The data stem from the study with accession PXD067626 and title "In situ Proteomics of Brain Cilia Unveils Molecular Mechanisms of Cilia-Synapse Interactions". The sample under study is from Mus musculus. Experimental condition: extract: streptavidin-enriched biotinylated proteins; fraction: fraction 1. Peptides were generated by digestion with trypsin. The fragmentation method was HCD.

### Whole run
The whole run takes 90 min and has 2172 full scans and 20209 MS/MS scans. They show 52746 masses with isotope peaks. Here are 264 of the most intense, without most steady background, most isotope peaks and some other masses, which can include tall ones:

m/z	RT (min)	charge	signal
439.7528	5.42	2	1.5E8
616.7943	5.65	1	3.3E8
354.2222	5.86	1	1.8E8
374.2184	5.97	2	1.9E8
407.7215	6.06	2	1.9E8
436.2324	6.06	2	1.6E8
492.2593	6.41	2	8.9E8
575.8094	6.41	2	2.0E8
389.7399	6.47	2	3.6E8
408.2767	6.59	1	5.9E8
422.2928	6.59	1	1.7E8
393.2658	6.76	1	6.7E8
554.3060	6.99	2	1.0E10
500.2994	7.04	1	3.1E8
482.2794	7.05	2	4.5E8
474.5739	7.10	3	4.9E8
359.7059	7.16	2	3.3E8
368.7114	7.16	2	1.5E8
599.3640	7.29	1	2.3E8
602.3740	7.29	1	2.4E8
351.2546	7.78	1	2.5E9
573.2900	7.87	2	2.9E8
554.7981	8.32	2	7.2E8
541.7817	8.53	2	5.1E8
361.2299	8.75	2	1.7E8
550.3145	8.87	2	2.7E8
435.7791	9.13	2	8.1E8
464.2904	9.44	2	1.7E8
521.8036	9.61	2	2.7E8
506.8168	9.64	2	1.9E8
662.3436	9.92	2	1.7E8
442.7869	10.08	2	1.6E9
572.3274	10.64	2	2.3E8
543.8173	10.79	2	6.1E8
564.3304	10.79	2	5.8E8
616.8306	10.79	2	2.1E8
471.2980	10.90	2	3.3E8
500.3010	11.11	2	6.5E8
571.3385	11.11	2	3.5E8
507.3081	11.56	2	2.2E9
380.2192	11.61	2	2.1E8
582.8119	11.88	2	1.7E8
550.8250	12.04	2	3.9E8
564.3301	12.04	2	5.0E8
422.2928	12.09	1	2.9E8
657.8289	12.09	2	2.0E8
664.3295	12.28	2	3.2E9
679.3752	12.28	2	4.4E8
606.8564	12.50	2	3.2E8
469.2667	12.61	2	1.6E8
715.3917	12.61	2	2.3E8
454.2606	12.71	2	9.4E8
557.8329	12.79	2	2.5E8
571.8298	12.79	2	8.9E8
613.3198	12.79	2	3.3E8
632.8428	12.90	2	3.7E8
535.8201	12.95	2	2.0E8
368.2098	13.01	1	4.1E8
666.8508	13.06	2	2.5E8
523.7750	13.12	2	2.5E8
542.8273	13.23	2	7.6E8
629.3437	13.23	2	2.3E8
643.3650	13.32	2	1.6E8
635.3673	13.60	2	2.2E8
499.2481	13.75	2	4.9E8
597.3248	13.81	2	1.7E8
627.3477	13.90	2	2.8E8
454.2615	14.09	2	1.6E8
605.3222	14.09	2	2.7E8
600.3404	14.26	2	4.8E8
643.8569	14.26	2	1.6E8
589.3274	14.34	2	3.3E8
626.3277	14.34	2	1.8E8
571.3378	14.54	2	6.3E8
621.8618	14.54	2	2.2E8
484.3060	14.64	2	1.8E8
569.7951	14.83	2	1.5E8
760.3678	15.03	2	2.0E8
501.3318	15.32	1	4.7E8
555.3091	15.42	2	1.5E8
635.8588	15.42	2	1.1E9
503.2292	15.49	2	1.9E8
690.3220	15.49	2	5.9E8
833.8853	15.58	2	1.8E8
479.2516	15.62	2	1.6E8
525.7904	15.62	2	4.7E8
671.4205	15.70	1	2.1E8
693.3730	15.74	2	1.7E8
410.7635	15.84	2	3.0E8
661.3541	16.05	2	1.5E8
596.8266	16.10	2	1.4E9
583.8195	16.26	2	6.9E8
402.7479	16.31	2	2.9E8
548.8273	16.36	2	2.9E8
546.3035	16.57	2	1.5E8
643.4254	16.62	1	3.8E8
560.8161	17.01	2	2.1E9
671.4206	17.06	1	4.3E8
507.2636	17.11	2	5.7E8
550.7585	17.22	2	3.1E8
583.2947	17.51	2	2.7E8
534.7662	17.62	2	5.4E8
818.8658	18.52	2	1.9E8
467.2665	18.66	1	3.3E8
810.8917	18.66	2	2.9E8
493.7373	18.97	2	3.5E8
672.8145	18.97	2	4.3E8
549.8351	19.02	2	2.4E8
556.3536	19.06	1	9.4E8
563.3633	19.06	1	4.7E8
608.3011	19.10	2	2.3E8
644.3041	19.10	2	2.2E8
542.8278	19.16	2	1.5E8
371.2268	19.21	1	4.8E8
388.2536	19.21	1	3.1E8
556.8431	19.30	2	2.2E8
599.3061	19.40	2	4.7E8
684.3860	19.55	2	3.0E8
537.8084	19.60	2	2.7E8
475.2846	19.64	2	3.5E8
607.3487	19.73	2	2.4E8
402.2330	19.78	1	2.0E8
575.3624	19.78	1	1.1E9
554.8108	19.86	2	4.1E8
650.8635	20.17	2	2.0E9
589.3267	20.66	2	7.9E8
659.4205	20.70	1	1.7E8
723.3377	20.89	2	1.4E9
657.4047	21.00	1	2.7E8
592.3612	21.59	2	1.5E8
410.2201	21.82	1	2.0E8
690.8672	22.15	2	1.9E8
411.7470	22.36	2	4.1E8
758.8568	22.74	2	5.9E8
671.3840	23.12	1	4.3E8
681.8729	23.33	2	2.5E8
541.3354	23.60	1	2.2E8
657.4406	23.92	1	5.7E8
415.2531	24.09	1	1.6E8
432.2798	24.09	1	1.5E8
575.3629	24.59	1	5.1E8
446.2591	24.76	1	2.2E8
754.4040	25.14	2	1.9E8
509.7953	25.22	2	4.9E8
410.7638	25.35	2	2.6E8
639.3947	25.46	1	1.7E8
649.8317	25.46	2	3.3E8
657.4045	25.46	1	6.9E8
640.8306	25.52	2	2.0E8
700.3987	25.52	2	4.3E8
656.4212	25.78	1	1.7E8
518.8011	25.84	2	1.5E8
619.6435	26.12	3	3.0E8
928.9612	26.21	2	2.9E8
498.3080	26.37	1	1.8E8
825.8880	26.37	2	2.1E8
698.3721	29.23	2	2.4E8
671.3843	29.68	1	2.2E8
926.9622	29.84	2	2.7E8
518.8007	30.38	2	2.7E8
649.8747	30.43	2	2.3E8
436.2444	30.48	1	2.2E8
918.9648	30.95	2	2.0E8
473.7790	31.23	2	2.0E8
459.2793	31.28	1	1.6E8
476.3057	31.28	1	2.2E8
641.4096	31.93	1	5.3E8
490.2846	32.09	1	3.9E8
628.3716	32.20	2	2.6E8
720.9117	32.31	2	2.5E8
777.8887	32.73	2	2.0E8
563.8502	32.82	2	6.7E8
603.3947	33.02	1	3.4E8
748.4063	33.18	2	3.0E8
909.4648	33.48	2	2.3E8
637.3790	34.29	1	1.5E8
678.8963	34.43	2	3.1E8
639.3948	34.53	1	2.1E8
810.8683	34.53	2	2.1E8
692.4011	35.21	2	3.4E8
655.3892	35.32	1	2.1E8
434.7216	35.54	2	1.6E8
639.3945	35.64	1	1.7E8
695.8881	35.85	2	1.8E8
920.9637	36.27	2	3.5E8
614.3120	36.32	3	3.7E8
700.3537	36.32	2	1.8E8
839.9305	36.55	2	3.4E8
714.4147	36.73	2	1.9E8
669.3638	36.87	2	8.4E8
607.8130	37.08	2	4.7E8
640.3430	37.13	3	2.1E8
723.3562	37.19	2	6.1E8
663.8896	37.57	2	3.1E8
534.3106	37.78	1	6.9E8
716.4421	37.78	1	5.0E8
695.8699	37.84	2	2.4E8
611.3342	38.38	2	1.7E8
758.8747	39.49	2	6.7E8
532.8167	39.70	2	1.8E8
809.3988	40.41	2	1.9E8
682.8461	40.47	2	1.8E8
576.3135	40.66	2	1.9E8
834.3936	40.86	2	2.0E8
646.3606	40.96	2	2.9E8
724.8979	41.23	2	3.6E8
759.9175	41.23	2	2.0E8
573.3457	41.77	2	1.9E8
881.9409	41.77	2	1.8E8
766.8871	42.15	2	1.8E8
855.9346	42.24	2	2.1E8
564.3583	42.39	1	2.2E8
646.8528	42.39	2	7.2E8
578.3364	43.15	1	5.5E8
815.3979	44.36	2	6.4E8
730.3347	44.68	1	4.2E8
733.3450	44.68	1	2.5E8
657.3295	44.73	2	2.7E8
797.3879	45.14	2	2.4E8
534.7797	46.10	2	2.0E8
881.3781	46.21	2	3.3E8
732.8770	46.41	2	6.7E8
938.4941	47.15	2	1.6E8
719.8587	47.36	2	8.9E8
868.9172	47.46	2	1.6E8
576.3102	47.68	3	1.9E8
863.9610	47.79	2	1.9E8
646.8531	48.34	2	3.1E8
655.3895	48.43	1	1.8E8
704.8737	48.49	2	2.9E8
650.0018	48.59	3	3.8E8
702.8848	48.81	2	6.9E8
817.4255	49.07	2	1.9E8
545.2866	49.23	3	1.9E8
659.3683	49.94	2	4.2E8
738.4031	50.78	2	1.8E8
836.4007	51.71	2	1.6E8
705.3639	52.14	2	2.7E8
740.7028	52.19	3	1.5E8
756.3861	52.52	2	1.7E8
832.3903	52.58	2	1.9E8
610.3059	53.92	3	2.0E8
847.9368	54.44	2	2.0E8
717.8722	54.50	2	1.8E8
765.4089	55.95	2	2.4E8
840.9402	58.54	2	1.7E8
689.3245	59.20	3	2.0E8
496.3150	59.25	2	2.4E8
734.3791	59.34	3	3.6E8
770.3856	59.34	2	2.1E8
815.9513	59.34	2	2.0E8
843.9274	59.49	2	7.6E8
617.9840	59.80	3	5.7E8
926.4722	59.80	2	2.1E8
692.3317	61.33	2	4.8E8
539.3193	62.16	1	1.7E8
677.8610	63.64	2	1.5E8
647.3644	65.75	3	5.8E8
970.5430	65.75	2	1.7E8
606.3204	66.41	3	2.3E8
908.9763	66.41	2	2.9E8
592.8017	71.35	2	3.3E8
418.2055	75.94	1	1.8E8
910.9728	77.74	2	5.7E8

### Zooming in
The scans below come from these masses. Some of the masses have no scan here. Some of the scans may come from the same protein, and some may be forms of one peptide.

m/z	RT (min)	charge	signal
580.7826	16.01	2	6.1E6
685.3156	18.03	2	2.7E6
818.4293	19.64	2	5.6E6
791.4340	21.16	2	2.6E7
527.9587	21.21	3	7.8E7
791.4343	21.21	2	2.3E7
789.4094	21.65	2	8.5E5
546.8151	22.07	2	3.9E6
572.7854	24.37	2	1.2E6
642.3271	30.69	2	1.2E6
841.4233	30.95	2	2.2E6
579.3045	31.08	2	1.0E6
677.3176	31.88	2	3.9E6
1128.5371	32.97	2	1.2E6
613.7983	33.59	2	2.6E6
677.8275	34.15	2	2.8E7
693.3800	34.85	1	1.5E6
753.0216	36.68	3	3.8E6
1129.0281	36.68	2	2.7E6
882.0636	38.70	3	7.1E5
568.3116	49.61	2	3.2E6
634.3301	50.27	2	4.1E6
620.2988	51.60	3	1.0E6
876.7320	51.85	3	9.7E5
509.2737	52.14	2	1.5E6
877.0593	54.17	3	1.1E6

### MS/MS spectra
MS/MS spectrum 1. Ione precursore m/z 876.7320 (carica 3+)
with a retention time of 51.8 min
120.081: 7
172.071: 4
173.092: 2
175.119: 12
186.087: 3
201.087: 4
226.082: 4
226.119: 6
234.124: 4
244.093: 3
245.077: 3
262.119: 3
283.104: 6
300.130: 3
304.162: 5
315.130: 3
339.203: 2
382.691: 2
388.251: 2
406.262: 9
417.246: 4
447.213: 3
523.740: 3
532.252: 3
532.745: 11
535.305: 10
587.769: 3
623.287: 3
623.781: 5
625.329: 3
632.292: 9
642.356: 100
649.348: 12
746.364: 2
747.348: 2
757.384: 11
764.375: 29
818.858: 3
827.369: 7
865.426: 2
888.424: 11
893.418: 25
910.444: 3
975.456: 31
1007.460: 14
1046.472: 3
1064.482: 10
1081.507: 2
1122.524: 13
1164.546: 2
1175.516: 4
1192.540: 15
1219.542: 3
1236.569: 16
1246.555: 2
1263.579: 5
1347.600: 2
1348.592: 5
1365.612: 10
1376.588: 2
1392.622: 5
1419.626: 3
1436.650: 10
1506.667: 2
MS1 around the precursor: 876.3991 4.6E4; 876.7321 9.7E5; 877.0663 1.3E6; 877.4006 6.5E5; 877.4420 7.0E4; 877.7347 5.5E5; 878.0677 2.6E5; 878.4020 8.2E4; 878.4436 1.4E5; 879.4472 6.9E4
Fragment matches:
m/z 120.08: imm F
m/z 172.07: internal NG
m/z 173.09: internal AE-CO
m/z 175.12: y1
m/z 186.09: internal GQ
m/z 201.09: internal AE
m/z 226.08: internal EN-H2O
m/z 226.12: internal PQ
m/z 234.12: internal NF-CO
m/z 244.09: internal EN
m/z 245.08: internal DE
m/z 262.12: internal NF
m/z 300.13: internal NGQ
m/z 304.16: y2
m/z 315.13: internal AEN
m/z 339.20: internal PQL
m/z 406.26: b1
m/z 417.25: y3
m/z 535.31: b2
m/z 625.33: y5-NH3
m/z 642.36: y5
m/z 649.35: b3
m/z 746.36: b4-H2O
m/z 747.35: b4-NH3
m/z 757.38: y6
m/z 764.38: b4
m/z 865.43: a5
m/z 888.42: y7
m/z 893.42: b5
m/z 975.46: y8
m/z 1007.46: b6
m/z 1046.47: b7-H2O
m/z 1064.48: b7
m/z 1122.52: y9
m/z 1164.55: a8
m/z 1175.52: b8-NH3
m/z 1192.54: b8
m/z 1219.54: y10-NH3
m/z 1236.57: y10
m/z 1246.56: b9-NH3
m/z 1263.58: b9
m/z 1347.60: y11-H2O
m/z 1348.59: y11-NH3
m/z 1365.61: y11
m/z 1392.62: b10
m/z 1419.63: y12-NH3
m/z 1436.65: y12
m/z 1506.67: b11
What it could be:
1) [+304.2071]-TENDENGQAENFSMDPQLER	almost certain

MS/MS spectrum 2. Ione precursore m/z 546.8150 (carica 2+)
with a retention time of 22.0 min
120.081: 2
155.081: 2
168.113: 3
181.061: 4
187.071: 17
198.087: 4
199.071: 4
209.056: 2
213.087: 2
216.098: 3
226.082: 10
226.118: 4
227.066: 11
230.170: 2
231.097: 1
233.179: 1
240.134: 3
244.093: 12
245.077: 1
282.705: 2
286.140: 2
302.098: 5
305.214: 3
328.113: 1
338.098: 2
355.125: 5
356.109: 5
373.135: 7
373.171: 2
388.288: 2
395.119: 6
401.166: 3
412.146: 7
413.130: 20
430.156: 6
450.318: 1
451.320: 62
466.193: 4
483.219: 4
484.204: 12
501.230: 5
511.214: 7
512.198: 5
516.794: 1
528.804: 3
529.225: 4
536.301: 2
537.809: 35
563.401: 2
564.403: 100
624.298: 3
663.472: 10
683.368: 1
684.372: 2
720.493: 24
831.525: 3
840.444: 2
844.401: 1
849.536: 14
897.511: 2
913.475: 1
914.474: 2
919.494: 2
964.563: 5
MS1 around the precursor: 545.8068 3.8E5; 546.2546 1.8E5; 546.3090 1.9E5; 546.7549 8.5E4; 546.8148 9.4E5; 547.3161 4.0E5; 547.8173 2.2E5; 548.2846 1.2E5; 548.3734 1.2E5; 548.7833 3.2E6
Fragment matches:
m/z 187.07: internal EG
m/z 216.10: a2
m/z 226.08: b2-H2O
m/z 227.07: b2-NH3
m/z 244.09: b2
m/z 245.08: internal DE
m/z 286.14: internal EGV
m/z 302.10: internal DEG
m/z 305.21: intact tag
m/z 355.13: b3-H2O
m/z 356.11: b3-NH3
m/z 373.14: b3
m/z 401.17: internal DEGV
m/z 412.15: b4-H2O
m/z 413.13: b4-NH3
m/z 430.16: b4
m/z 451.32: y1
m/z 501.23: a5
m/z 511.21: b5-H2O
m/z 512.20: b5-NH3
m/z 529.23: b5
m/z 537.81: parent-H2O²⁺
m/z 564.40: y2
m/z 624.30: b6-H2O
m/z 663.47: y3
m/z 720.49: y4
m/z 831.53: y5-H2O
m/z 849.54: y5
m/z 964.56: y6
What it could be:
1) QDEGVLK[+304.2071]	almost certain

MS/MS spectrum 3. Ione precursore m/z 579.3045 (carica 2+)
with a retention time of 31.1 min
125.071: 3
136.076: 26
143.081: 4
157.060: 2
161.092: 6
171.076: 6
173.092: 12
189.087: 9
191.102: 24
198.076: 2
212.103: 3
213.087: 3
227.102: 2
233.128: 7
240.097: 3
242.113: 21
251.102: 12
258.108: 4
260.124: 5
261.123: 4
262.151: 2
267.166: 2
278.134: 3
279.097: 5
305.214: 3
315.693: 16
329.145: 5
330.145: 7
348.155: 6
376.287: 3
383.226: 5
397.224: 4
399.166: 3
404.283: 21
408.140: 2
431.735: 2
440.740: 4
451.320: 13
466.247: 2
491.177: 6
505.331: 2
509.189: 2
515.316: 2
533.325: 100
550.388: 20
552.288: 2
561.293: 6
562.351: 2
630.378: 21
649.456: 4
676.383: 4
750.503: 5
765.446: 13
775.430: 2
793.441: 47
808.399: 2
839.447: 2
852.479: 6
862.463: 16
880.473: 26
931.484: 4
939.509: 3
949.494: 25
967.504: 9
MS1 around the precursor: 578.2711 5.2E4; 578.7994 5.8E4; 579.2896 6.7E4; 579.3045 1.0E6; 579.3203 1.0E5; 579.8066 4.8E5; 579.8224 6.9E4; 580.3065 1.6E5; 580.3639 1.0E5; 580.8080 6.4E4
Fragment matches:
m/z 136.08: imm Y
m/z 161.09: internal ST-CO
m/z 171.08: internal ST-H2O
m/z 173.09: y2-H2O
m/z 189.09: internal ST
m/z 191.10: y2
m/z 227.10: internal EP
m/z 233.13: internal PY-CO
m/z 251.10: internal YS
m/z 260.12: y3-H2O
m/z 261.12: internal PY
m/z 278.13: y3
m/z 305.21: intact tag
m/z 330.15: internal PYS-H2O
m/z 348.16: internal PYS
m/z 376.29: a1
m/z 404.28: b1
m/z 505.33: a2
m/z 515.32: b2-H2O
m/z 533.33: b2
m/z 630.38: b3
m/z 765.45: a4
m/z 775.43: b4-H2O
m/z 793.44: b4
m/z 852.48: a5
m/z 862.46: b5-H2O
m/z 880.47: b5
m/z 939.51: a6
m/z 949.49: b6-H2O
m/z 967.50: b6
What it could be:
1) [+304.2071]-VEPYSSTA	almost certain

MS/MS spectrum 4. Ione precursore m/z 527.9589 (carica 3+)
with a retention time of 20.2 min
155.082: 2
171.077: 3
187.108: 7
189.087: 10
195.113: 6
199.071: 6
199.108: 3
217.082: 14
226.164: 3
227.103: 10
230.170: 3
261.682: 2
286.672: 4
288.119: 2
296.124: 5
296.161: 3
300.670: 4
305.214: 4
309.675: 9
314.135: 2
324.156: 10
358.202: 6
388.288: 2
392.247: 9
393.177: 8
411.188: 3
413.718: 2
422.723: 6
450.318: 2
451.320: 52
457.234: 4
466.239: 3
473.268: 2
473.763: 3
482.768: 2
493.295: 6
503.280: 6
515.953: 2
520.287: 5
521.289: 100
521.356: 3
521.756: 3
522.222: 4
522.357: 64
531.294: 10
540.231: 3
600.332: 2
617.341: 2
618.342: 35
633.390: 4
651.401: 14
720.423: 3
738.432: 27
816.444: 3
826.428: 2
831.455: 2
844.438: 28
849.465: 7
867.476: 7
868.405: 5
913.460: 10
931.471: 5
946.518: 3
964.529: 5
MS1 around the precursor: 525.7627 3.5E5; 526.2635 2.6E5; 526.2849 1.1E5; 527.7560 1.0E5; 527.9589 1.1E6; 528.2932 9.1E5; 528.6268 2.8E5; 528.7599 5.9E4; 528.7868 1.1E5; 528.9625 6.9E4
Fragment matches:
m/z 189.09: internal ES-CO
m/z 195.11: internal PP
m/z 199.07: internal ES-H2O
m/z 199.11: internal EP-CO
m/z 217.08: internal ES
m/z 226.16: y1²⁺
m/z 227.10: internal EP
m/z 261.68: y2²⁺
m/z 288.12: internal SEA
m/z 296.12: internal PES-H2O
m/z 305.21: intact tag
m/z 314.14: internal PES
m/z 324.16: internal EPP
m/z 392.25: b1
m/z 411.19: internal PPES
m/z 451.32: y1
m/z 473.76: y6-H2O²⁺
m/z 482.77: y6²⁺
m/z 493.30: a2
m/z 503.28: b2-H2O
m/z 521.29: b2
m/z 522.36: y2
m/z 531.29: y7²⁺
m/z 540.23: internal PPESE
m/z 600.33: b3-H2O
m/z 618.34: b3
m/z 633.39: y3-H2O
m/z 651.40: y3
m/z 720.42: y4-H2O
m/z 738.43: y4
m/z 816.44: a5
m/z 826.43: b5-H2O
m/z 844.44: b5
m/z 849.47: y5-H2O
m/z 867.48: y5
m/z 913.46: b6-H2O
m/z 931.47: b6
m/z 946.52: y6-H2O
m/z 964.53: y6
What it could be:
1) [+304.2071]-SEPPESEAK[+304.2071]	almost certain

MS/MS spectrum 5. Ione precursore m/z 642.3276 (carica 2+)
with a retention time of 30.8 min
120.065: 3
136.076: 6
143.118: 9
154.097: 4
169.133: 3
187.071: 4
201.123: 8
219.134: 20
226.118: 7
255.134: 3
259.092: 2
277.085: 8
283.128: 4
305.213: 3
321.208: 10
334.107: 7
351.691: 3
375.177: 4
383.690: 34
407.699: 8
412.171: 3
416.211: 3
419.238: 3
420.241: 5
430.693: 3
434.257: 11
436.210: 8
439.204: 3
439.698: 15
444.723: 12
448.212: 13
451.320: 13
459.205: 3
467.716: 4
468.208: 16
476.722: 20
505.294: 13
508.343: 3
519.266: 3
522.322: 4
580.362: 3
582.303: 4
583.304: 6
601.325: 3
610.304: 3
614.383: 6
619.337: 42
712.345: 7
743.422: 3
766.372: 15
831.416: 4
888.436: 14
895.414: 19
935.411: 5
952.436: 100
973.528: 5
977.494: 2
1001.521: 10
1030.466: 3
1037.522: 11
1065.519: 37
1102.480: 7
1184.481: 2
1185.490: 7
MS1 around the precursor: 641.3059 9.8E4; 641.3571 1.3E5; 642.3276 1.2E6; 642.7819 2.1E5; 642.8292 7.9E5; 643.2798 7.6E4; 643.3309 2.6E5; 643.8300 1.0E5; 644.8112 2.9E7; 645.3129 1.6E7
Fragment matches:
m/z 120.07: y1
m/z 187.07: internal EG
m/z 201.12: y2-H2O
m/z 219.13: y2
m/z 277.09: internal M[+15.9949]E
m/z 305.21: intact tag
m/z 334.11: internal M[+15.9949]EG
m/z 434.26: b1
m/z 505.29: b2
m/z 601.33: b3-H2O
m/z 619.34: b3
m/z 766.37: b4
m/z 831.42: b5-CH4SO
m/z 888.44: b6-CH4SO
m/z 895.41: b5
m/z 935.41: b6-NH3
m/z 952.44: b6
m/z 1001.52: b7-CH4SO
m/z 1037.52: a7
m/z 1065.52: b7
What it could be:
1) [+304.2071]-EANM[+15.9949]EGIVT	almost certain

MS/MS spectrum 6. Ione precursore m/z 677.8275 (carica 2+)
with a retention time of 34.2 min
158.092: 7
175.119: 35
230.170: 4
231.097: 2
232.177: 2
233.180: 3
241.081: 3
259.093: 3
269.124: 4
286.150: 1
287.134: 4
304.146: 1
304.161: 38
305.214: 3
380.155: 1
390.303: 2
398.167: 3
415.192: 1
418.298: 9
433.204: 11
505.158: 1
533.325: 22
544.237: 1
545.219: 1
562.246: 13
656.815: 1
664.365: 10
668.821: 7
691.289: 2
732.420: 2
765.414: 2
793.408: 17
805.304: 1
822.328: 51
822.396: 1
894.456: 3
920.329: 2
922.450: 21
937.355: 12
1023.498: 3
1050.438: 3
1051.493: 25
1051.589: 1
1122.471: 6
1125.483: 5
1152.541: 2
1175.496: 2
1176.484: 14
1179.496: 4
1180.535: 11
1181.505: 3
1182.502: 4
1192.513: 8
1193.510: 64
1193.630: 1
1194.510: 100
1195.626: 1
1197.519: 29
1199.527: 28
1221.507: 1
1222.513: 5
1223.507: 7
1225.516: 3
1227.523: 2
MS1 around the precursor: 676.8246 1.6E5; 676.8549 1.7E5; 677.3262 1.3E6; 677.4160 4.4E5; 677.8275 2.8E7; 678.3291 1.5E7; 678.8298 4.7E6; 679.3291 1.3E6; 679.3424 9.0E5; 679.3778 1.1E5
Fragment matches:
m/z 158.09: y1-NH3
m/z 175.12: y1
m/z 231.10: internal EE-CO
m/z 241.08: internal EE-H2O
m/z 259.09: internal EE
m/z 286.15: y2-H2O
m/z 287.13: y2-NH3
m/z 304.16: y2
m/z 305.21: intact tag
m/z 390.30: a1
m/z 415.19: y3-H2O
m/z 418.30: b1
m/z 433.20: y3
m/z 505.16: internal DMEE
m/z 533.33: b2
m/z 544.24: y4-H2O
m/z 545.22: y4-NH3
m/z 562.25: y4
m/z 664.37: b3
m/z 668.82: parent-H2O²⁺
m/z 691.29: y5
m/z 765.41: a4
m/z 793.41: b4
m/z 805.30: y6-NH3
m/z 822.33: y6
m/z 894.46: a5
m/z 920.33: y7-NH3
m/z 922.45: b5
m/z 937.36: y7
m/z 1023.50: a6
m/z 1051.49: b6
m/z 1152.54: a7
m/z 1180.54: b7
What it could be:
1) [+304.2071]-LDMEEEER	almost certain

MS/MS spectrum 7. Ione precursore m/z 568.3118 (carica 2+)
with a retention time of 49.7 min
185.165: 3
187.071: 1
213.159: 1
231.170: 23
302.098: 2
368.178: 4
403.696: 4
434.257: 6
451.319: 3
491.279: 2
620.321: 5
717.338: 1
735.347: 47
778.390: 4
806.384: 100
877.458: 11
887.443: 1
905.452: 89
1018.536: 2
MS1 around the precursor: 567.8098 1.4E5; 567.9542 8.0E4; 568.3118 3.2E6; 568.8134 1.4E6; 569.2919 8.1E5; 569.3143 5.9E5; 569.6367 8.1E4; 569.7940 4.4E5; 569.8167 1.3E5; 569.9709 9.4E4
Fragment matches:
m/z 187.07: internal GE
m/z 213.16: y2-H2O
m/z 231.17: y2
m/z 302.10: internal GED
m/z 434.26: b1
m/z 491.28: b2
m/z 620.32: b3
m/z 717.34: b4-H2O
m/z 735.35: b4
m/z 778.39: a5
m/z 806.38: b5
m/z 877.46: a6
m/z 887.44: b6-H2O
m/z 905.45: b6
m/z 1018.54: b7
What it could be:
1) [+304.2071]-EGEDAVIV	almost certain

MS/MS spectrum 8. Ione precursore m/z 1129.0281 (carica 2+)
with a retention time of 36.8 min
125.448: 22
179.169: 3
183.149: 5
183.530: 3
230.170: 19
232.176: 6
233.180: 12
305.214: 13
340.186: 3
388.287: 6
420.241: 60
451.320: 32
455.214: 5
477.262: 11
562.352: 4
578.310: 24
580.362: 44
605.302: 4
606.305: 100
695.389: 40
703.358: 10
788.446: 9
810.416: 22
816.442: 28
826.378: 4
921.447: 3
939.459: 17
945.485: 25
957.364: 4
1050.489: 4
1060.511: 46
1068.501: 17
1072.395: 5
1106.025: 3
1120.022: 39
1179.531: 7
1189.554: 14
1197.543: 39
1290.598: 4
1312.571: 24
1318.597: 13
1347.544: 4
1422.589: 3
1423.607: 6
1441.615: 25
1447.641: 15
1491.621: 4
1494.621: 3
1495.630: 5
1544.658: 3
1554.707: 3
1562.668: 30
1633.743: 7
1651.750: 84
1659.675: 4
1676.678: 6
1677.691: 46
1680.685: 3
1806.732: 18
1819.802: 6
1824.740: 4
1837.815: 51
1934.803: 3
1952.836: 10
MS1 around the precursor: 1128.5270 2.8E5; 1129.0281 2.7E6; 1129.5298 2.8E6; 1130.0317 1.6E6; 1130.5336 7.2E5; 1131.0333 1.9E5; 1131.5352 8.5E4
Fragment matches:
m/z 305.21: intact tag
m/z 340.19: internal EPI
m/z 420.24: b1
m/z 451.32: y1
m/z 455.21: internal PIEN[+0.9840]
m/z 477.26: b2
m/z 562.35: y2-H2O
m/z 578.31: a3
m/z 580.36: y2
m/z 606.31: b3
m/z 695.39: y3
m/z 703.36: b4
m/z 788.45: a5
m/z 810.42: y4
m/z 816.44: b5
m/z 826.38: y11²⁺
m/z 921.45: y5-H2O
m/z 939.46: y5
m/z 945.49: b6
m/z 1050.49: y6-H2O
m/z 1060.51: b7
m/z 1068.50: y6
m/z 1120.02: parent-H2O²⁺
m/z 1179.53: y7-H2O
m/z 1189.55: b8
m/z 1197.54: y7
m/z 1290.60: a9
m/z 1312.57: y8
m/z 1318.60: b9
m/z 1423.61: y9-H2O
m/z 1441.62: y9
m/z 1447.64: b10
m/z 1544.66: b11-H2O
m/z 1554.71: y10
m/z 1562.67: b11
m/z 1633.74: y11-H2O
m/z 1651.75: y11
m/z 1659.68: b12-H2O
m/z 1677.69: b12
m/z 1806.73: b13
m/z 1819.80: y13-H2O
m/z 1837.82: y13
What it could be:
1) [+304.2071]-DGEPIEN[+0.9840]EEEDDEK[+304.2071]	almost certain

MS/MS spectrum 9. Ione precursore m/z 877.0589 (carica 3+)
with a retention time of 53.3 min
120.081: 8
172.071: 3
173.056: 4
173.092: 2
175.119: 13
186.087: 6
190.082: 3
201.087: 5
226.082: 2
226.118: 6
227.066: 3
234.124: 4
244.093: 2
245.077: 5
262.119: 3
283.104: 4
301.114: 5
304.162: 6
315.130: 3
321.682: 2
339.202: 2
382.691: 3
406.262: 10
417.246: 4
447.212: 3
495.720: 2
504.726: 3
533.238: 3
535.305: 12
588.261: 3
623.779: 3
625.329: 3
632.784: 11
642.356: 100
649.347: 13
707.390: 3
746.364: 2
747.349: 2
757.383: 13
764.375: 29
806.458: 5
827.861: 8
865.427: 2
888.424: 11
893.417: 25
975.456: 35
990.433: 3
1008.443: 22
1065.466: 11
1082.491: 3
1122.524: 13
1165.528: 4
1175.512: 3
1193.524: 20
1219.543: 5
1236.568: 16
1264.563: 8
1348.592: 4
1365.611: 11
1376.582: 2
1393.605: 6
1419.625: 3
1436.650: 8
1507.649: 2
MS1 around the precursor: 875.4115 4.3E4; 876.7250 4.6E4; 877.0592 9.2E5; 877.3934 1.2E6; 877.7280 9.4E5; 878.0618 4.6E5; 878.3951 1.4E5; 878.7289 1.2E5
Relative to scan 1, this peptide measures about 0.98 Da heavier. The peaks in common include that scan's y5, y6, y7, y8, y9, y10, y11 and y12. Shifted by that mass: scan 1's b6 to 1008.44, b7 to 1065.47, b8 to 1193.52, b9 to 1264.56, b10 to 1393.61.
Fragment matches:
m/z 120.08: imm F
m/z 173.06: internal N[+0.9840]G
m/z 173.09: internal AE-CO
m/z 175.12: y1
m/z 186.09: internal GQ
m/z 201.09: internal AE
m/z 226.08: internal EN-H2O
m/z 226.12: internal PQ
m/z 227.07: internal DE-H2O
m/z 234.12: internal NF-CO
m/z 244.09: internal EN
m/z 245.08: internal DE
m/z 262.12: internal NF
m/z 301.11: internal N[+0.9840]GQ
m/z 304.16: y2
m/z 315.13: internal AEN
m/z 321.68: y5²⁺
m/z 339.20: internal PQL
m/z 406.26: b1
m/z 417.25: y3
m/z 535.31: b2
m/z 625.33: y5-NH3
m/z 642.36: y5
m/z 649.35: b3
m/z 746.36: b4-H2O
m/z 747.35: b4-NH3
m/z 757.38: y6
m/z 764.38: b4
m/z 865.43: a5
m/z 888.42: y7
m/z 893.42: b5
m/z 975.46: y8
m/z 990.43: b6-H2O
m/z 1008.44: b6
m/z 1065.47: b7
m/z 1122.52: y9
m/z 1165.53: a8
m/z 1175.51: b8-H2O
m/z 1193.52: b8
m/z 1219.54: y10-NH3
m/z 1236.57: y10
m/z 1264.56: b9
m/z 1348.59: y11-NH3
m/z 1365.61: y11
m/z 1376.58: b10-NH3
m/z 1393.61: b10
m/z 1419.63: y12-NH3
m/z 1436.65: y12
m/z 1507.65: b11
What it could be:
1) [+304.2071]-TENDEN[+0.9840]GQAENFSMDPQLER	almost certain

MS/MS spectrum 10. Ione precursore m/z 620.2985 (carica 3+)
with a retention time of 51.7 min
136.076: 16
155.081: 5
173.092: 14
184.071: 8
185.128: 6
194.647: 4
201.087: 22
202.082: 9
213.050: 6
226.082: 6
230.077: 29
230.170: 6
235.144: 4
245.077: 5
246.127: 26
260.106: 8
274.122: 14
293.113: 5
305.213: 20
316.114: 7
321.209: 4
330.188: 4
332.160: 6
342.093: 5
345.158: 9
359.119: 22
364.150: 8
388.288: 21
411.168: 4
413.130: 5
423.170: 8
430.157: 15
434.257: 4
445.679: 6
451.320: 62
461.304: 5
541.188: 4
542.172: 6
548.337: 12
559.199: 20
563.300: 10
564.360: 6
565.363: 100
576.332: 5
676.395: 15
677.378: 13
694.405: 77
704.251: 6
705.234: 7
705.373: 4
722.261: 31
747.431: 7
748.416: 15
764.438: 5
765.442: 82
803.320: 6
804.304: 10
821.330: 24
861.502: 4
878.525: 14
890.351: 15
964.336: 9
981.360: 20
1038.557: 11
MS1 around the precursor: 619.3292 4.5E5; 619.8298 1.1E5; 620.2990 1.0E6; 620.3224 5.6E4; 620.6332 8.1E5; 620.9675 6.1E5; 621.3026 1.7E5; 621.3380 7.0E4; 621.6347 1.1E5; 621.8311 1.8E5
Fragment matches:
m/z 136.08: imm Y
m/z 173.09: internal EA-CO
m/z 185.13: internal IA
m/z 201.09: internal EA
m/z 202.08: a2
m/z 213.05: b2-NH3
m/z 230.08: b2
m/z 245.08: internal DE
m/z 246.13: internal C[+57.0215]I-CO
m/z 260.11: internal VC[+57.0215]
m/z 274.12: internal C[+57.0215]I
m/z 293.11: internal EY
m/z 305.21: intact tag
m/z 316.11: internal DEA
m/z 342.09: b3-NH3
m/z 345.16: internal C[+57.0215]IA
m/z 359.12: b3
m/z 364.15: internal AEY
m/z 413.13: b4-NH3
m/z 423.17: internal YVC[+57.0215]
m/z 430.16: b4
m/z 451.32: y1
m/z 541.19: b5-H2O
m/z 542.17: b5-NH3
m/z 548.34: y2-NH3
m/z 559.20: b5
m/z 565.36: y2
m/z 676.40: y3-H2O
m/z 677.38: y3-NH3
m/z 694.41: y3
m/z 704.25: b6-H2O
m/z 705.23: b6-NH3
m/z 722.26: b6
m/z 747.43: y4-H2O
m/z 748.42: y4-NH3
m/z 765.44: y4
m/z 803.32: b7-H2O
m/z 804.30: b7-NH3
m/z 821.33: b7
m/z 861.50: y5-NH3
m/z 878.53: y5
m/z 964.34: b8-NH3
m/z 981.36: b8
m/z 1038.56: y6
What it could be:
1) NDEAEYVC[+57.0215]IAENK[+304.2071]	almost certain

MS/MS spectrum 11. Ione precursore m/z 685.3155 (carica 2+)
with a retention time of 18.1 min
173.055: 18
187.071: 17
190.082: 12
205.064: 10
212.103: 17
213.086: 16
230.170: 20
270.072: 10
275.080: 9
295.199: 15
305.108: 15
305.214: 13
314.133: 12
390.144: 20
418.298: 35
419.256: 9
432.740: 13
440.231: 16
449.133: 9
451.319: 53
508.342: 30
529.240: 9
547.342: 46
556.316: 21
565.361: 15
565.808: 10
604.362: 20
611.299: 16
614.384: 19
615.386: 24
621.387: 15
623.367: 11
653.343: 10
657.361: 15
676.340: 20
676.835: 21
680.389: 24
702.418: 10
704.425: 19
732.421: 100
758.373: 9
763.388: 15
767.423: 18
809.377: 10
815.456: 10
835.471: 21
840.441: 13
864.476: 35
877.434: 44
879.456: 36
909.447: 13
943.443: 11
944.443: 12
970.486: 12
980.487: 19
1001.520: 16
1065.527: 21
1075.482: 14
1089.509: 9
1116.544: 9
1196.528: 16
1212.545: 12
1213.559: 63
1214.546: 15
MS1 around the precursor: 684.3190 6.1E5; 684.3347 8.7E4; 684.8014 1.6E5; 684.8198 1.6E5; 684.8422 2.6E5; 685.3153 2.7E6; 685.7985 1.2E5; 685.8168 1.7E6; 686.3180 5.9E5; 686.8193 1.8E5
Fragment matches:
m/z 173.06: y2-NH3
m/z 190.08: y2
m/z 305.11: y3
m/z 305.21: intact tag
m/z 390.14: internal GQM[+15.9949]G
m/z 418.30: b1
m/z 449.13: internal M[+15.9949]GED
m/z 547.34: b2
m/z 604.36: b3
m/z 704.43: a4
m/z 732.42: b4
m/z 815.46: b5-CH4SO
m/z 879.46: b5
m/z 1001.52: b7-CH4SO
m/z 1065.53: b7
m/z 1116.54: b8-CH4SO
What it could be:
1) [+304.2071]-LEGQM[+15.9949]GEDGN	almost certain

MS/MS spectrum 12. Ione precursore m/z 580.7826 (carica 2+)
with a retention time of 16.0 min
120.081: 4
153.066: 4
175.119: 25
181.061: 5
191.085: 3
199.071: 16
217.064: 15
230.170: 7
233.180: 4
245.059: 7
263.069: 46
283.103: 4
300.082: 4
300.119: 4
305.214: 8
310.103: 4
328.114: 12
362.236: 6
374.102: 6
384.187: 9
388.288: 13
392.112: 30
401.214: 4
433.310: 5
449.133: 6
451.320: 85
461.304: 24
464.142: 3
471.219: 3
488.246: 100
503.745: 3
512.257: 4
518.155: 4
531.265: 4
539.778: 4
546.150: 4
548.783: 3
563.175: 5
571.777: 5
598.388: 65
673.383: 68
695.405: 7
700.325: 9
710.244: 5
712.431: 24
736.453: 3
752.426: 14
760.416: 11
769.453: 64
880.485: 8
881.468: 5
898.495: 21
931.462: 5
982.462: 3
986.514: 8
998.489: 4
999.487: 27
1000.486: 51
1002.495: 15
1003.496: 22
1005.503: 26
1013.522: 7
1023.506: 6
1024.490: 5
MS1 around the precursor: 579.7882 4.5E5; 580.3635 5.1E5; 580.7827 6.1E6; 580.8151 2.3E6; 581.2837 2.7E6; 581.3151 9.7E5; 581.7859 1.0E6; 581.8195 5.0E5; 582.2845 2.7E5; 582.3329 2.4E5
Fragment matches:
m/z 120.08: imm F
m/z 199.07: b2-CH4SO
m/z 245.06: b2-H2O
m/z 263.07: b2
m/z 305.21: intact tag
m/z 328.11: b3-CH4SO
m/z 374.10: b3-H2O
m/z 392.11: b3
m/z 433.31: y1-H2O
m/z 449.13: b4
m/z 451.32: y1
m/z 546.15: b5-NH3
m/z 548.78: parent-CH4SO²⁺
m/z 563.18: b5
m/z 571.78: parent-H2O²⁺
m/z 598.39: y2
m/z 695.41: y3-NH3
m/z 710.24: b6
m/z 712.43: y3
m/z 752.43: y4-NH3
m/z 769.45: y4
m/z 880.49: y5-H2O
m/z 881.47: y5-NH3
m/z 898.50: y5
m/z 1013.52: y6
What it could be:
1) M[+15.9949]DEGNFK[+304.2071]	almost certain

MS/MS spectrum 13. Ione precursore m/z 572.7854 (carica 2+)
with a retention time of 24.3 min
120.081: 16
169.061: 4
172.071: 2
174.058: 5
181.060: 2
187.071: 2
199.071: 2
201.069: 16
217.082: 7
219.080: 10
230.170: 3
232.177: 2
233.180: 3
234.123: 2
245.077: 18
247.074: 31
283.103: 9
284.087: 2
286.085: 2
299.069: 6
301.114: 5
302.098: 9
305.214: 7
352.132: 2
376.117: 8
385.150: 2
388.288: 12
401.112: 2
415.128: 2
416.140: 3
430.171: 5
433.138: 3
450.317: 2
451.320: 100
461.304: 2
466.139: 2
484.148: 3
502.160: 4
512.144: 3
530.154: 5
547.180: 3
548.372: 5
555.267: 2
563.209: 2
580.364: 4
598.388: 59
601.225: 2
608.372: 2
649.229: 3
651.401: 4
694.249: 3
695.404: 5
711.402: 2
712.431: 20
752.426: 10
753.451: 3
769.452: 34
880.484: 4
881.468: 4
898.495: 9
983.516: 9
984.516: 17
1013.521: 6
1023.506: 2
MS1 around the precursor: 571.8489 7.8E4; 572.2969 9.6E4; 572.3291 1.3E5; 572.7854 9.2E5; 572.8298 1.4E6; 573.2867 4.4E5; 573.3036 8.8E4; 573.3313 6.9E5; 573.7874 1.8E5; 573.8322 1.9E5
Compared with scan 12, the neutral mass is about 15.99 Da lighter. The peaks in common include scan 12's y1, y2, y3, y4, y5 and y6. Moved by the same mass: that scan's b2 to 247.07, b3 to 376.12, b4 to 433.14, b5 to 547.18, b6 to 694.25.
Fragment matches:
m/z 120.08: imm F
m/z 169.06: internal EG-H2O
m/z 172.07: internal GN
m/z 187.07: internal EG
m/z 217.08: internal DE-CO
m/z 219.08: a2
m/z 245.08: internal DE
m/z 247.07: b2
m/z 283.10: internal EGN-H2O
m/z 284.09: internal DEG-H2O
m/z 301.11: internal EGN
m/z 302.10: internal DEG
m/z 305.21: intact tag
m/z 376.12: b3
m/z 415.13: b4-H2O
m/z 416.14: internal DEGN
m/z 433.14: b4
m/z 451.32: y1
m/z 530.15: b5-NH3
m/z 547.18: b5
m/z 598.39: y2
m/z 694.25: b6
m/z 695.40: y3-NH3
m/z 712.43: y3
m/z 752.43: y4-NH3
m/z 769.45: y4
m/z 880.48: y5-H2O
m/z 881.47: y5-NH3
m/z 898.50: y5
m/z 1013.52: y6
What it could be:
1) MDEGNFK[+304.2071]	almost certain

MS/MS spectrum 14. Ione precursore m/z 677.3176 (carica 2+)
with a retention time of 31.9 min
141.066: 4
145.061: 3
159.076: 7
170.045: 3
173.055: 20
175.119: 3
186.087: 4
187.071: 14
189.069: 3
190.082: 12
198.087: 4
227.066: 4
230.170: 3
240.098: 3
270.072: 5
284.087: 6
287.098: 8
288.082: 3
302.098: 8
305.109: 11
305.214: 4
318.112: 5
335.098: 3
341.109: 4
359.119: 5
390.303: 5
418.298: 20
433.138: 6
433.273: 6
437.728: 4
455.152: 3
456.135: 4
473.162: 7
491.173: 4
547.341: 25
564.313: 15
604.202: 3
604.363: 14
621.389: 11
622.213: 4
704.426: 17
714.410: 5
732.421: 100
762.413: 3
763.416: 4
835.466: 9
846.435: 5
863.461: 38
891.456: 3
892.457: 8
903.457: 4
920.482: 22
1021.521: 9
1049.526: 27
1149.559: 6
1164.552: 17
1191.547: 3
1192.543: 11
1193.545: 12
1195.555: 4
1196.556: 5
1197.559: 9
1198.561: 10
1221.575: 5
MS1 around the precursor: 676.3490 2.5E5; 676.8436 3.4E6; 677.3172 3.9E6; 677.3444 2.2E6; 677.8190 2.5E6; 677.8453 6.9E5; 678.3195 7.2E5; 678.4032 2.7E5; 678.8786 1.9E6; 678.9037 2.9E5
Against scan 11, this peptide measures about 16.00 Da lighter. Shared peaks include that scan's b1, b2, b3, b4, y2 and y3. Moved by the same mass: scan 11's b5 to 863.46, b7 to 1049.53.
Fragment matches:
m/z 159.08: internal EG-CO
m/z 173.06: y2-NH3
m/z 186.09: internal GQ
m/z 187.07: internal EG
m/z 189.07: internal MG
m/z 190.08: y2
m/z 284.09: internal GED-H2O
m/z 287.10: y3-H2O
m/z 288.08: y3-NH3
m/z 302.10: internal GED
m/z 305.11: y3
m/z 305.21: intact tag
m/z 318.11: internal MGE
m/z 359.12: internal GEDG
m/z 390.30: a1
m/z 418.30: b1
m/z 433.14: internal MGED
m/z 473.16: y5-H2O
m/z 491.17: y5
m/z 547.34: b2
m/z 604.20: y6-H2O
m/z 604.36: b3
m/z 622.21: y6
m/z 704.43: a4
m/z 714.41: b4-H2O
m/z 732.42: b4
m/z 835.47: a5
m/z 846.44: b5-NH3
m/z 863.46: b5
m/z 903.46: b6-NH3
m/z 920.48: b6
m/z 1049.53: b7
m/z 1164.55: b8
m/z 1221.58: b9
What it could be:
1) [+304.2071]-LEGQMGEDGN	almost certain

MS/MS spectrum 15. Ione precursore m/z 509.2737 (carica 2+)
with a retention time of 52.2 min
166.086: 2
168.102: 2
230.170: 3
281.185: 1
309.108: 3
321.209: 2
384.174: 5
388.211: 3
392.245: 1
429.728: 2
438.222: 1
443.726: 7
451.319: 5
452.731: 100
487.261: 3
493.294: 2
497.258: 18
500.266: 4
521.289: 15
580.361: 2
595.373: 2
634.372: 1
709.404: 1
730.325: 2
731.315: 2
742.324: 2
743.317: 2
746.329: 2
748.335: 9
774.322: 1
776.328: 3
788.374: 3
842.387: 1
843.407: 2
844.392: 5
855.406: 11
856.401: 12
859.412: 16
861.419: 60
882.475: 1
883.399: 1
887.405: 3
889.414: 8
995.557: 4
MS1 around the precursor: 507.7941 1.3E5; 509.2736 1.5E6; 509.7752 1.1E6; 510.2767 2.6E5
Fragment matches: no ion series assigned
What it could be: unassigned

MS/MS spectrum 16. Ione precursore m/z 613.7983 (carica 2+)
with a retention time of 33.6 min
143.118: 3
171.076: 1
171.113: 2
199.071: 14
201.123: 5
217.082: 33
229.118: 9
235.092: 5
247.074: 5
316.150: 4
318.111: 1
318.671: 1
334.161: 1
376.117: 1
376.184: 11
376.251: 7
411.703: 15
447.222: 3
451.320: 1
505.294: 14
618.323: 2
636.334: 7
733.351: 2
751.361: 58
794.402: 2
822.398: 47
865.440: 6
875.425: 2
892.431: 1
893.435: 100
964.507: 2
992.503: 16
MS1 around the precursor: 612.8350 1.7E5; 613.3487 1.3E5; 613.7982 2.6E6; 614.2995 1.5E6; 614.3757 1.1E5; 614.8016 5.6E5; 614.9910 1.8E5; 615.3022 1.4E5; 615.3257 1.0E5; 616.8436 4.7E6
Fragment matches:
m/z 143.12: internal AV-CO
m/z 171.11: internal AV
m/z 201.12: internal VE-CO
m/z 217.08: y2-H2O
m/z 229.12: internal VE
m/z 235.09: y2
m/z 247.07: internal MD
m/z 316.15: y3-H2O
m/z 318.11: internal MDA
m/z 334.16: y3
m/z 376.12: internal EMD
m/z 376.25: b1
m/z 505.29: b2
m/z 618.32: b3-H2O
m/z 636.33: b3
m/z 733.35: b4-H2O
m/z 751.36: b4
m/z 794.40: a5
m/z 822.40: b5
m/z 865.44: a6
m/z 875.43: b6-H2O
m/z 893.44: b6
m/z 964.51: a7
m/z 992.50: b7
What it could be:
1) [+304.2071]-AEMDAAVES	almost certain

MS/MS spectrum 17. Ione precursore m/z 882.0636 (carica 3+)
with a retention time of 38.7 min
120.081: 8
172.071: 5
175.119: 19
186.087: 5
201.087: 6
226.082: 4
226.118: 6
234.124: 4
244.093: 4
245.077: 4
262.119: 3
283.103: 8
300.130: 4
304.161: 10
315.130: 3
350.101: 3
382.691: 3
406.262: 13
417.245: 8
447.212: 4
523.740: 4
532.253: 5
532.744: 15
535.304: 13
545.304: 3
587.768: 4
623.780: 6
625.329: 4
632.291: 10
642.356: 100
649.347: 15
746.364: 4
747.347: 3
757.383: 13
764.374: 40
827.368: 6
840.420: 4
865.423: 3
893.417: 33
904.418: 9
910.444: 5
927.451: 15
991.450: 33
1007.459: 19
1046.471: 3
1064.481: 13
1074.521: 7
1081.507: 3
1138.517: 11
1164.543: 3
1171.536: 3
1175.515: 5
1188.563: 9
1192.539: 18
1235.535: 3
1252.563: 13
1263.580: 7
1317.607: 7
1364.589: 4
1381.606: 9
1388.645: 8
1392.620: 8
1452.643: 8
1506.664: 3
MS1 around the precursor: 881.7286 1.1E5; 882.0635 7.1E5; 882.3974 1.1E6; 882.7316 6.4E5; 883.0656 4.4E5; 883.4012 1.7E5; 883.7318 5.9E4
Compared with scan 1, this peptide measures about 15.99 Da heavier. Shared peaks include scan 1's b9, b10, b11, y1, y2, y3, y5 and y6. Shifted by that mass: scan 1's y7 to 904.42, y8 to 991.45, y9 to 1138.52, y10 to 1252.56, y11 to 1381.61.
Fragment matches:
m/z 120.08: imm F
m/z 172.07: internal NG
m/z 175.12: y1
m/z 186.09: internal GQ
m/z 201.09: internal AE
m/z 226.08: internal EN-H2O
m/z 226.12: internal PQ
m/z 234.12: internal NF-CO
m/z 244.09: internal EN
m/z 245.08: internal DE
m/z 262.12: internal NF
m/z 300.13: internal NGQ
m/z 304.16: y2
m/z 315.13: internal AEN
m/z 350.10: internal SM[+15.9949]D
m/z 406.26: b1
m/z 417.25: y3
m/z 535.30: b2
m/z 545.30: y4
m/z 625.33: y5-NH3
m/z 642.36: y5
m/z 649.35: b3
m/z 746.36: b4-H2O
m/z 747.35: b4-NH3
m/z 757.38: y6
m/z 764.37: b4
m/z 840.42: y7-CH4SO
m/z 865.42: a5
m/z 893.42: b5
m/z 904.42: y7
m/z 927.45: y8-CH4SO
m/z 991.45: y8
m/z 1007.46: b6
m/z 1046.47: b7-H2O
m/z 1064.48: b7
m/z 1074.52: y9-CH4SO
m/z 1138.52: y9
m/z 1164.54: a8
m/z 1175.52: b8-NH3
m/z 1188.56: y10-CH4SO
m/z 1192.54: b8
m/z 1235.54: y10-NH3
m/z 1252.56: y10
m/z 1263.58: b9
m/z 1317.61: y11-CH4SO
m/z 1364.59: y11-NH3
m/z 1381.61: y11
m/z 1388.65: y12-CH4SO
m/z 1392.62: b10
m/z 1452.64: y12
m/z 1506.66: b11
What it could be:
1) [+304.2071]-TENDENGQAENFSM[+15.9949]DPQLER	almost certain

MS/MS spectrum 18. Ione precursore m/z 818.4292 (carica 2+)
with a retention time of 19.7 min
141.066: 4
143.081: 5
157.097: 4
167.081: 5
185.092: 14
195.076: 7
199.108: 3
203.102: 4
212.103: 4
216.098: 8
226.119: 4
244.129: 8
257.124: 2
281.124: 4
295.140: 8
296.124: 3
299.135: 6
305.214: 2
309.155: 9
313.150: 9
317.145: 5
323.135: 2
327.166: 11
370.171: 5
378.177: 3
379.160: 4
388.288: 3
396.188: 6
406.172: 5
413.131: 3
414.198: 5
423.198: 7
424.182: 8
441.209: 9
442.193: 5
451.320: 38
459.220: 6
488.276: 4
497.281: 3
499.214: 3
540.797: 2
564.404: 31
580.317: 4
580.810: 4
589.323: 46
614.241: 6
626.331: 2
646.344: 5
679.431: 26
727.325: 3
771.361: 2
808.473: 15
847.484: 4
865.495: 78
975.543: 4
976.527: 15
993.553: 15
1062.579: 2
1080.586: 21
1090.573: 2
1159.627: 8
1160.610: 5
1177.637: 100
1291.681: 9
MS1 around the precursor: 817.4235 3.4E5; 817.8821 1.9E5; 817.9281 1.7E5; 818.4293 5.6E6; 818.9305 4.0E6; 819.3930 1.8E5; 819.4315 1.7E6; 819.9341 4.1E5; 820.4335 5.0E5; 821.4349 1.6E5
Fragment matches:
m/z 143.08: b2
m/z 157.10: internal PS-CO
m/z 167.08: internal PS-H2O
m/z 185.09: internal PS
m/z 203.10: internal TT
m/z 212.10: internal NP
m/z 216.10: internal TN
m/z 226.12: b3-H2O
m/z 244.13: b3
m/z 281.12: internal NPS-H2O
m/z 295.14: internal TNP-H2O
m/z 299.14: internal NPS
m/z 305.21: intact tag
m/z 313.15: internal TNP
m/z 317.15: internal TTN
m/z 327.17: b4-H2O
m/z 370.17: internal PSQG
m/z 414.20: internal TTNP
m/z 441.21: b5-H2O
m/z 442.19: b5-NH3
m/z 451.32: y1
m/z 459.22: b5
m/z 488.28: y6-H2O²⁺
m/z 497.28: y6²⁺
m/z 499.21: internal PSQGE
m/z 540.80: y7²⁺
m/z 564.40: y2
m/z 580.32: y8-H2O²⁺
m/z 580.81: y8-NH3²⁺
m/z 589.32: y8²⁺
m/z 614.24: internal PSQGED
m/z 646.34: y9²⁺
m/z 679.43: y3
m/z 771.36: b8
m/z 808.47: y4
m/z 847.48: y5-H2O
m/z 865.50: y5
m/z 975.54: y6-H2O
m/z 976.53: y6-NH3
m/z 993.55: y6
m/z 1062.58: y7-H2O
m/z 1080.59: y7
m/z 1159.63: y8-H2O
m/z 1160.61: y8-NH3
m/z 1177.64: y8
m/z 1291.68: y9
What it could be:
1) AATTNPSQGEDLK[+304.2071]	almost certain

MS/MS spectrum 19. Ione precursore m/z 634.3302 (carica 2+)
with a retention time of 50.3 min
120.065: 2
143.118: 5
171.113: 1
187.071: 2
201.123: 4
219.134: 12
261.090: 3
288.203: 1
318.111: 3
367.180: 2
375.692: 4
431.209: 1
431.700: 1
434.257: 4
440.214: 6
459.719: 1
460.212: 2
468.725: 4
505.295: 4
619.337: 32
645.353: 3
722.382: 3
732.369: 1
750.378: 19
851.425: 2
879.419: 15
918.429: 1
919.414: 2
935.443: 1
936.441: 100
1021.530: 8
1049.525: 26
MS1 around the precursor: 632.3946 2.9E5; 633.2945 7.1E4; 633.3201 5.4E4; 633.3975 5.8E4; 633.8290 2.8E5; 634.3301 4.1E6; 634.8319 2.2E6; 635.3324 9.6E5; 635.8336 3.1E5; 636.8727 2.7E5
Relative to scan 5, the neutral mass is about 15.99 Da lighter. The peaks in common include that scan's b1, b2, b3, y1 and y2. Shifted by that mass: that scan's b4 to 750.38, b5 to 879.42, b6 to 936.44, b7 to 1049.53.
Fragment matches:
m/z 120.07: y1
m/z 143.12: internal GI-CO
m/z 171.11: internal GI
m/z 187.07: internal EG
m/z 201.12: y2-H2O
m/z 219.13: y2
m/z 261.09: internal ME
m/z 318.11: internal MEG
m/z 434.26: b1
m/z 505.30: b2
m/z 619.34: b3
m/z 722.38: a4
m/z 732.37: b4-H2O
m/z 750.38: b4
m/z 851.43: a5
m/z 879.42: b5
m/z 918.43: b6-H2O
m/z 919.41: b6-NH3
m/z 936.44: b6
m/z 1021.53: a7
m/z 1049.53: b7
What it could be:
1) [+304.2071]-EANMEGIVT	almost certain

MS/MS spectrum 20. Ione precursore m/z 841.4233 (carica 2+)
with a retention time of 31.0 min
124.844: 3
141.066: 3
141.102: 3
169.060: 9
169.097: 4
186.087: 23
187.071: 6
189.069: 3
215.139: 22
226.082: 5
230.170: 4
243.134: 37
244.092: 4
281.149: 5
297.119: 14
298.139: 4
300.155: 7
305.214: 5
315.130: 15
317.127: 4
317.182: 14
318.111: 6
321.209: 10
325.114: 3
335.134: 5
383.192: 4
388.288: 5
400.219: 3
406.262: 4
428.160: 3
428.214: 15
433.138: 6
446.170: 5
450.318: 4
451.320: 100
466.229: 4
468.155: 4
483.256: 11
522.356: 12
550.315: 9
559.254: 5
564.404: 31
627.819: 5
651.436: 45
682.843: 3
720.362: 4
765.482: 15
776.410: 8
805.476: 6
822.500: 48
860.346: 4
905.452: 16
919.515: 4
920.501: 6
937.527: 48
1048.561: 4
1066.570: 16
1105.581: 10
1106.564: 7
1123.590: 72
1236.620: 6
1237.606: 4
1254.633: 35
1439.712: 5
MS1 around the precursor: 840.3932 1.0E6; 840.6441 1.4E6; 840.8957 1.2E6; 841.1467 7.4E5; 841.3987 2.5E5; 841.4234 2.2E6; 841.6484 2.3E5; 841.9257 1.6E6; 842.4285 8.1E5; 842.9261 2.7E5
Fragment matches:
m/z 169.06: internal EG-H2O
m/z 186.09: internal GQ
m/z 187.07: internal EG
m/z 189.07: internal MG
m/z 215.14: a2
m/z 243.13: b2
m/z 297.12: internal EGQ-H2O
m/z 300.16: b3
m/z 305.21: intact tag
m/z 315.13: internal EGQ
m/z 317.13: internal GQM
m/z 318.11: internal MGE
m/z 400.22: a4
m/z 428.21: b4
m/z 433.14: internal MGED
m/z 446.17: internal EGQM
m/z 451.32: y1
m/z 559.25: b5
m/z 564.40: y2
m/z 627.82: y9²⁺
m/z 651.44: y3
m/z 682.84: y10-H2O²⁺
m/z 720.36: y11²⁺
m/z 765.48: y4
m/z 805.48: y5-NH3
m/z 822.50: y5
m/z 860.35: b8
m/z 919.52: y6-H2O
m/z 920.50: y6-NH3
m/z 937.53: y6
m/z 1048.56: y7-H2O
m/z 1066.57: y7
m/z 1105.58: y8-H2O
m/z 1106.56: y8-NH3
m/z 1123.59: y8
m/z 1236.62: y9-H2O
m/z 1237.61: y9-NH3
m/z 1254.63: y9
m/z 1439.71: y11
What it could be:
1) LEGQMGEDGNSIK[+304.2071]	almost certain

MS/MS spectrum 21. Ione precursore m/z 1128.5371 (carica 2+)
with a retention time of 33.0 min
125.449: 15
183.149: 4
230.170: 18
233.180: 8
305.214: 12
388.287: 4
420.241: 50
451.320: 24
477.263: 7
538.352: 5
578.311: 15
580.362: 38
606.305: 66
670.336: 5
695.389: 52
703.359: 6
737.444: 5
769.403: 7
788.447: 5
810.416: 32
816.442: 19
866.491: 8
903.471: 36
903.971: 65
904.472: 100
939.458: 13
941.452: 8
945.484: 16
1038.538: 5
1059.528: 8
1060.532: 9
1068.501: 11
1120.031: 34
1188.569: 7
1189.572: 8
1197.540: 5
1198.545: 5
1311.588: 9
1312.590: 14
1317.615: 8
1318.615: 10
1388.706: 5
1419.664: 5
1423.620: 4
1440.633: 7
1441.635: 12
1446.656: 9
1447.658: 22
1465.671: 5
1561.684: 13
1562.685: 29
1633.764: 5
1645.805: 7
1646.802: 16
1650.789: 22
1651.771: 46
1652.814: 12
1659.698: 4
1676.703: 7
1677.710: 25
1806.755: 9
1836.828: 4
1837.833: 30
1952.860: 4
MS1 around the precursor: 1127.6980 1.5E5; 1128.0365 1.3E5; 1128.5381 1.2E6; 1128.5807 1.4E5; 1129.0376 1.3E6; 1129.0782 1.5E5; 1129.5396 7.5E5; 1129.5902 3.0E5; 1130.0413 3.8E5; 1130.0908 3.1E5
Against scan 8, this peptide measures about 0.98 Da lighter. Recurring here: that scan's b6, y1, y2, y3, y4, y5, y6 and y7. Moved by the same mass: scan 8's b7 to 1059.53, b8 to 1188.57, b9 to 1317.62, b10 to 1446.66, b11 to 1561.68.
Fragment matches:
m/z 305.21: intact tag
m/z 420.24: b1
m/z 451.32: y1
m/z 477.26: b2
m/z 578.31: a3
m/z 580.36: y2
m/z 606.31: b3
m/z 695.39: y3
m/z 703.36: b4
m/z 788.45: a5
m/z 810.42: y4
m/z 816.44: b5
m/z 939.46: y5
m/z 945.48: b6
m/z 1059.53: b7
m/z 1060.53: b7 M+1
m/z 1068.50: y6
m/z 1120.03: parent-NH3²⁺
m/z 1188.57: b8
m/z 1189.57: b8 M+1
m/z 1197.54: y7
m/z 1198.55: y7 M+1
m/z 1311.59: y8
m/z 1312.59: y8 M+1
m/z 1317.62: b9
m/z 1318.62: b9 M+1
m/z 1440.63: y9
m/z 1441.64: y9 M+1
m/z 1446.66: b10
m/z 1561.68: b11
m/z 1676.70: b12
m/z 1836.83: y13
What it could be:
1) [+304.2071]-DGEPIENEEEDDEK[+304.2071]	almost certain

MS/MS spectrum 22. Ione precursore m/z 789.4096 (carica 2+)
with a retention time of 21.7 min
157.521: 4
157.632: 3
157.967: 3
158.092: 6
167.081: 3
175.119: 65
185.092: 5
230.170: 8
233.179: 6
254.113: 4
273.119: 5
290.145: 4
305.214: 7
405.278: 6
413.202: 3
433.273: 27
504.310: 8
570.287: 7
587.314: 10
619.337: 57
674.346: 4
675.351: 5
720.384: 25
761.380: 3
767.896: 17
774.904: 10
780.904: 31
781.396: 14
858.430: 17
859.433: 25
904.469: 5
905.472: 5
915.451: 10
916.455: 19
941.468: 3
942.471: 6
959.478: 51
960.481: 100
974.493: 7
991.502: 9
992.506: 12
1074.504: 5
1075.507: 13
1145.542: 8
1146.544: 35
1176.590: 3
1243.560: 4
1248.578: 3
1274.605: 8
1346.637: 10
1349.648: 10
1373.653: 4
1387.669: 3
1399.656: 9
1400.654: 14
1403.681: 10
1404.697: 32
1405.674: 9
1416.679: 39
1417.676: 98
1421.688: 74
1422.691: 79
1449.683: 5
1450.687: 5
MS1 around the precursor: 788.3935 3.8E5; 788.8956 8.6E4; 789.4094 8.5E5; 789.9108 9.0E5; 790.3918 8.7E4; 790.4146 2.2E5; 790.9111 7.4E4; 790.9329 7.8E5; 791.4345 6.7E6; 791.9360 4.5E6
Fragment matches:
m/z 158.09: y1-NH3
m/z 175.12: y1
m/z 273.12: y2-NH3
m/z 290.15: y2
m/z 305.21: intact tag
m/z 405.28: a1
m/z 413.20: internal PSID
m/z 433.27: b1
m/z 504.31: b2
m/z 570.29: y5-NH3
m/z 587.31: y5
m/z 619.34: b3
m/z 674.35: y6
m/z 720.38: b4
m/z 761.38: y7
m/z 858.43: y8
m/z 904.47: b6
m/z 905.47: b6 M+1
m/z 941.47: y9-H2O
m/z 959.48: y9
m/z 991.50: b7
m/z 1074.50: y10
m/z 1145.54: y11
What it could be:
1) [+304.2071]-QADTPSSPSIDR	almost certain

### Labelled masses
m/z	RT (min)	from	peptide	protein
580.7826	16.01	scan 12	M[+15.9949]DEGNFK[+304.2071]	Ncam1
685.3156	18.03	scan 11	[+304.2071]-LEGQM[+15.9949]GEDGN	Ncam1
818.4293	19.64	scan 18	AATTNPSQGEDLK[+304.2071]	Ncam1
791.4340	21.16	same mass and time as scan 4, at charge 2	[+304.2071]-SEPPESEAK[+304.2071]	Ncam1
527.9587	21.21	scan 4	[+304.2071]-SEPPESEAK[+304.2071]	Ncam1
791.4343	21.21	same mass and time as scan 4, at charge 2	[+304.2071]-SEPPESEAK[+304.2071]	Ncam1
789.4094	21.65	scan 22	[+304.2071]-QADTPSSPSIDR	Ncam1
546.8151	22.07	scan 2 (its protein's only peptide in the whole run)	QDEGVLK[+304.2071]	Fkbp4 (rests on one peptide)
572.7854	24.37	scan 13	MDEGNFK[+304.2071]	Ncam1
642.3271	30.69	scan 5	[+304.2071]-EANM[+15.9949]EGIVT	Ncam1
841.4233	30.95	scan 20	LEGQMGEDGNSIK[+304.2071]	Ncam1
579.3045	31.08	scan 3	[+304.2071]-VEPYSSTA	Ncam1
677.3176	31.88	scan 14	[+304.2071]-LEGQMGEDGN	Ncam1
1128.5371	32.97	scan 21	[+304.2071]-DGEPIENEEEDDEK[+304.2071]	Ncam1
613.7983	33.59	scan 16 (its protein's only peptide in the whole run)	[+304.2071]-AEMDAAVES	Aldh6a1 (rests on one peptide)
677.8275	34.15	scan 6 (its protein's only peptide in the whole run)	[+304.2071]-LDMEEEER	Kif3a (rests on one peptide)
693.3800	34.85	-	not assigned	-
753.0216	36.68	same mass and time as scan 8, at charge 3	[+304.2071]-DGEPIEN[+0.9840]EEEDDEK[+304.2071]	Ncam1
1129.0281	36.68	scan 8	[+304.2071]-DGEPIEN[+0.9840]EEEDDEK[+304.2071]	Ncam1
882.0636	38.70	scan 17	[+304.2071]-TENDENGQAENFSM[+15.9949]DPQLER	Dnm3
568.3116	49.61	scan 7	[+304.2071]-EGEDAVIV	Ncam1
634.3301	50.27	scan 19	[+304.2071]-EANMEGIVT	Ncam1
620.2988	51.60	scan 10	NDEAEYVC[+57.0215]IAENK[+304.2071]	Ncam1
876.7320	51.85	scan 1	[+304.2071]-TENDENGQAENFSMDPQLER	Dnm3
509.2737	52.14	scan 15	not assigned	-
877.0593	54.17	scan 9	[+304.2071]-TENDEN[+0.9840]GQAENFSMDPQLER	Dnm3

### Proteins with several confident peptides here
- Scans 3, 4, 5, 7, 8, 10, 11, 12, 13, 14, 18, 19, 20, 21 and 22: 11 peptides of Neural cell adhesion molecule 1 (Ncam1, P13595). These scans cover residues 131-138, 250-263, 281-293, 497-516, 555-563, 607-619, 1010-1029 and 1084-1092 of its 1115 residues.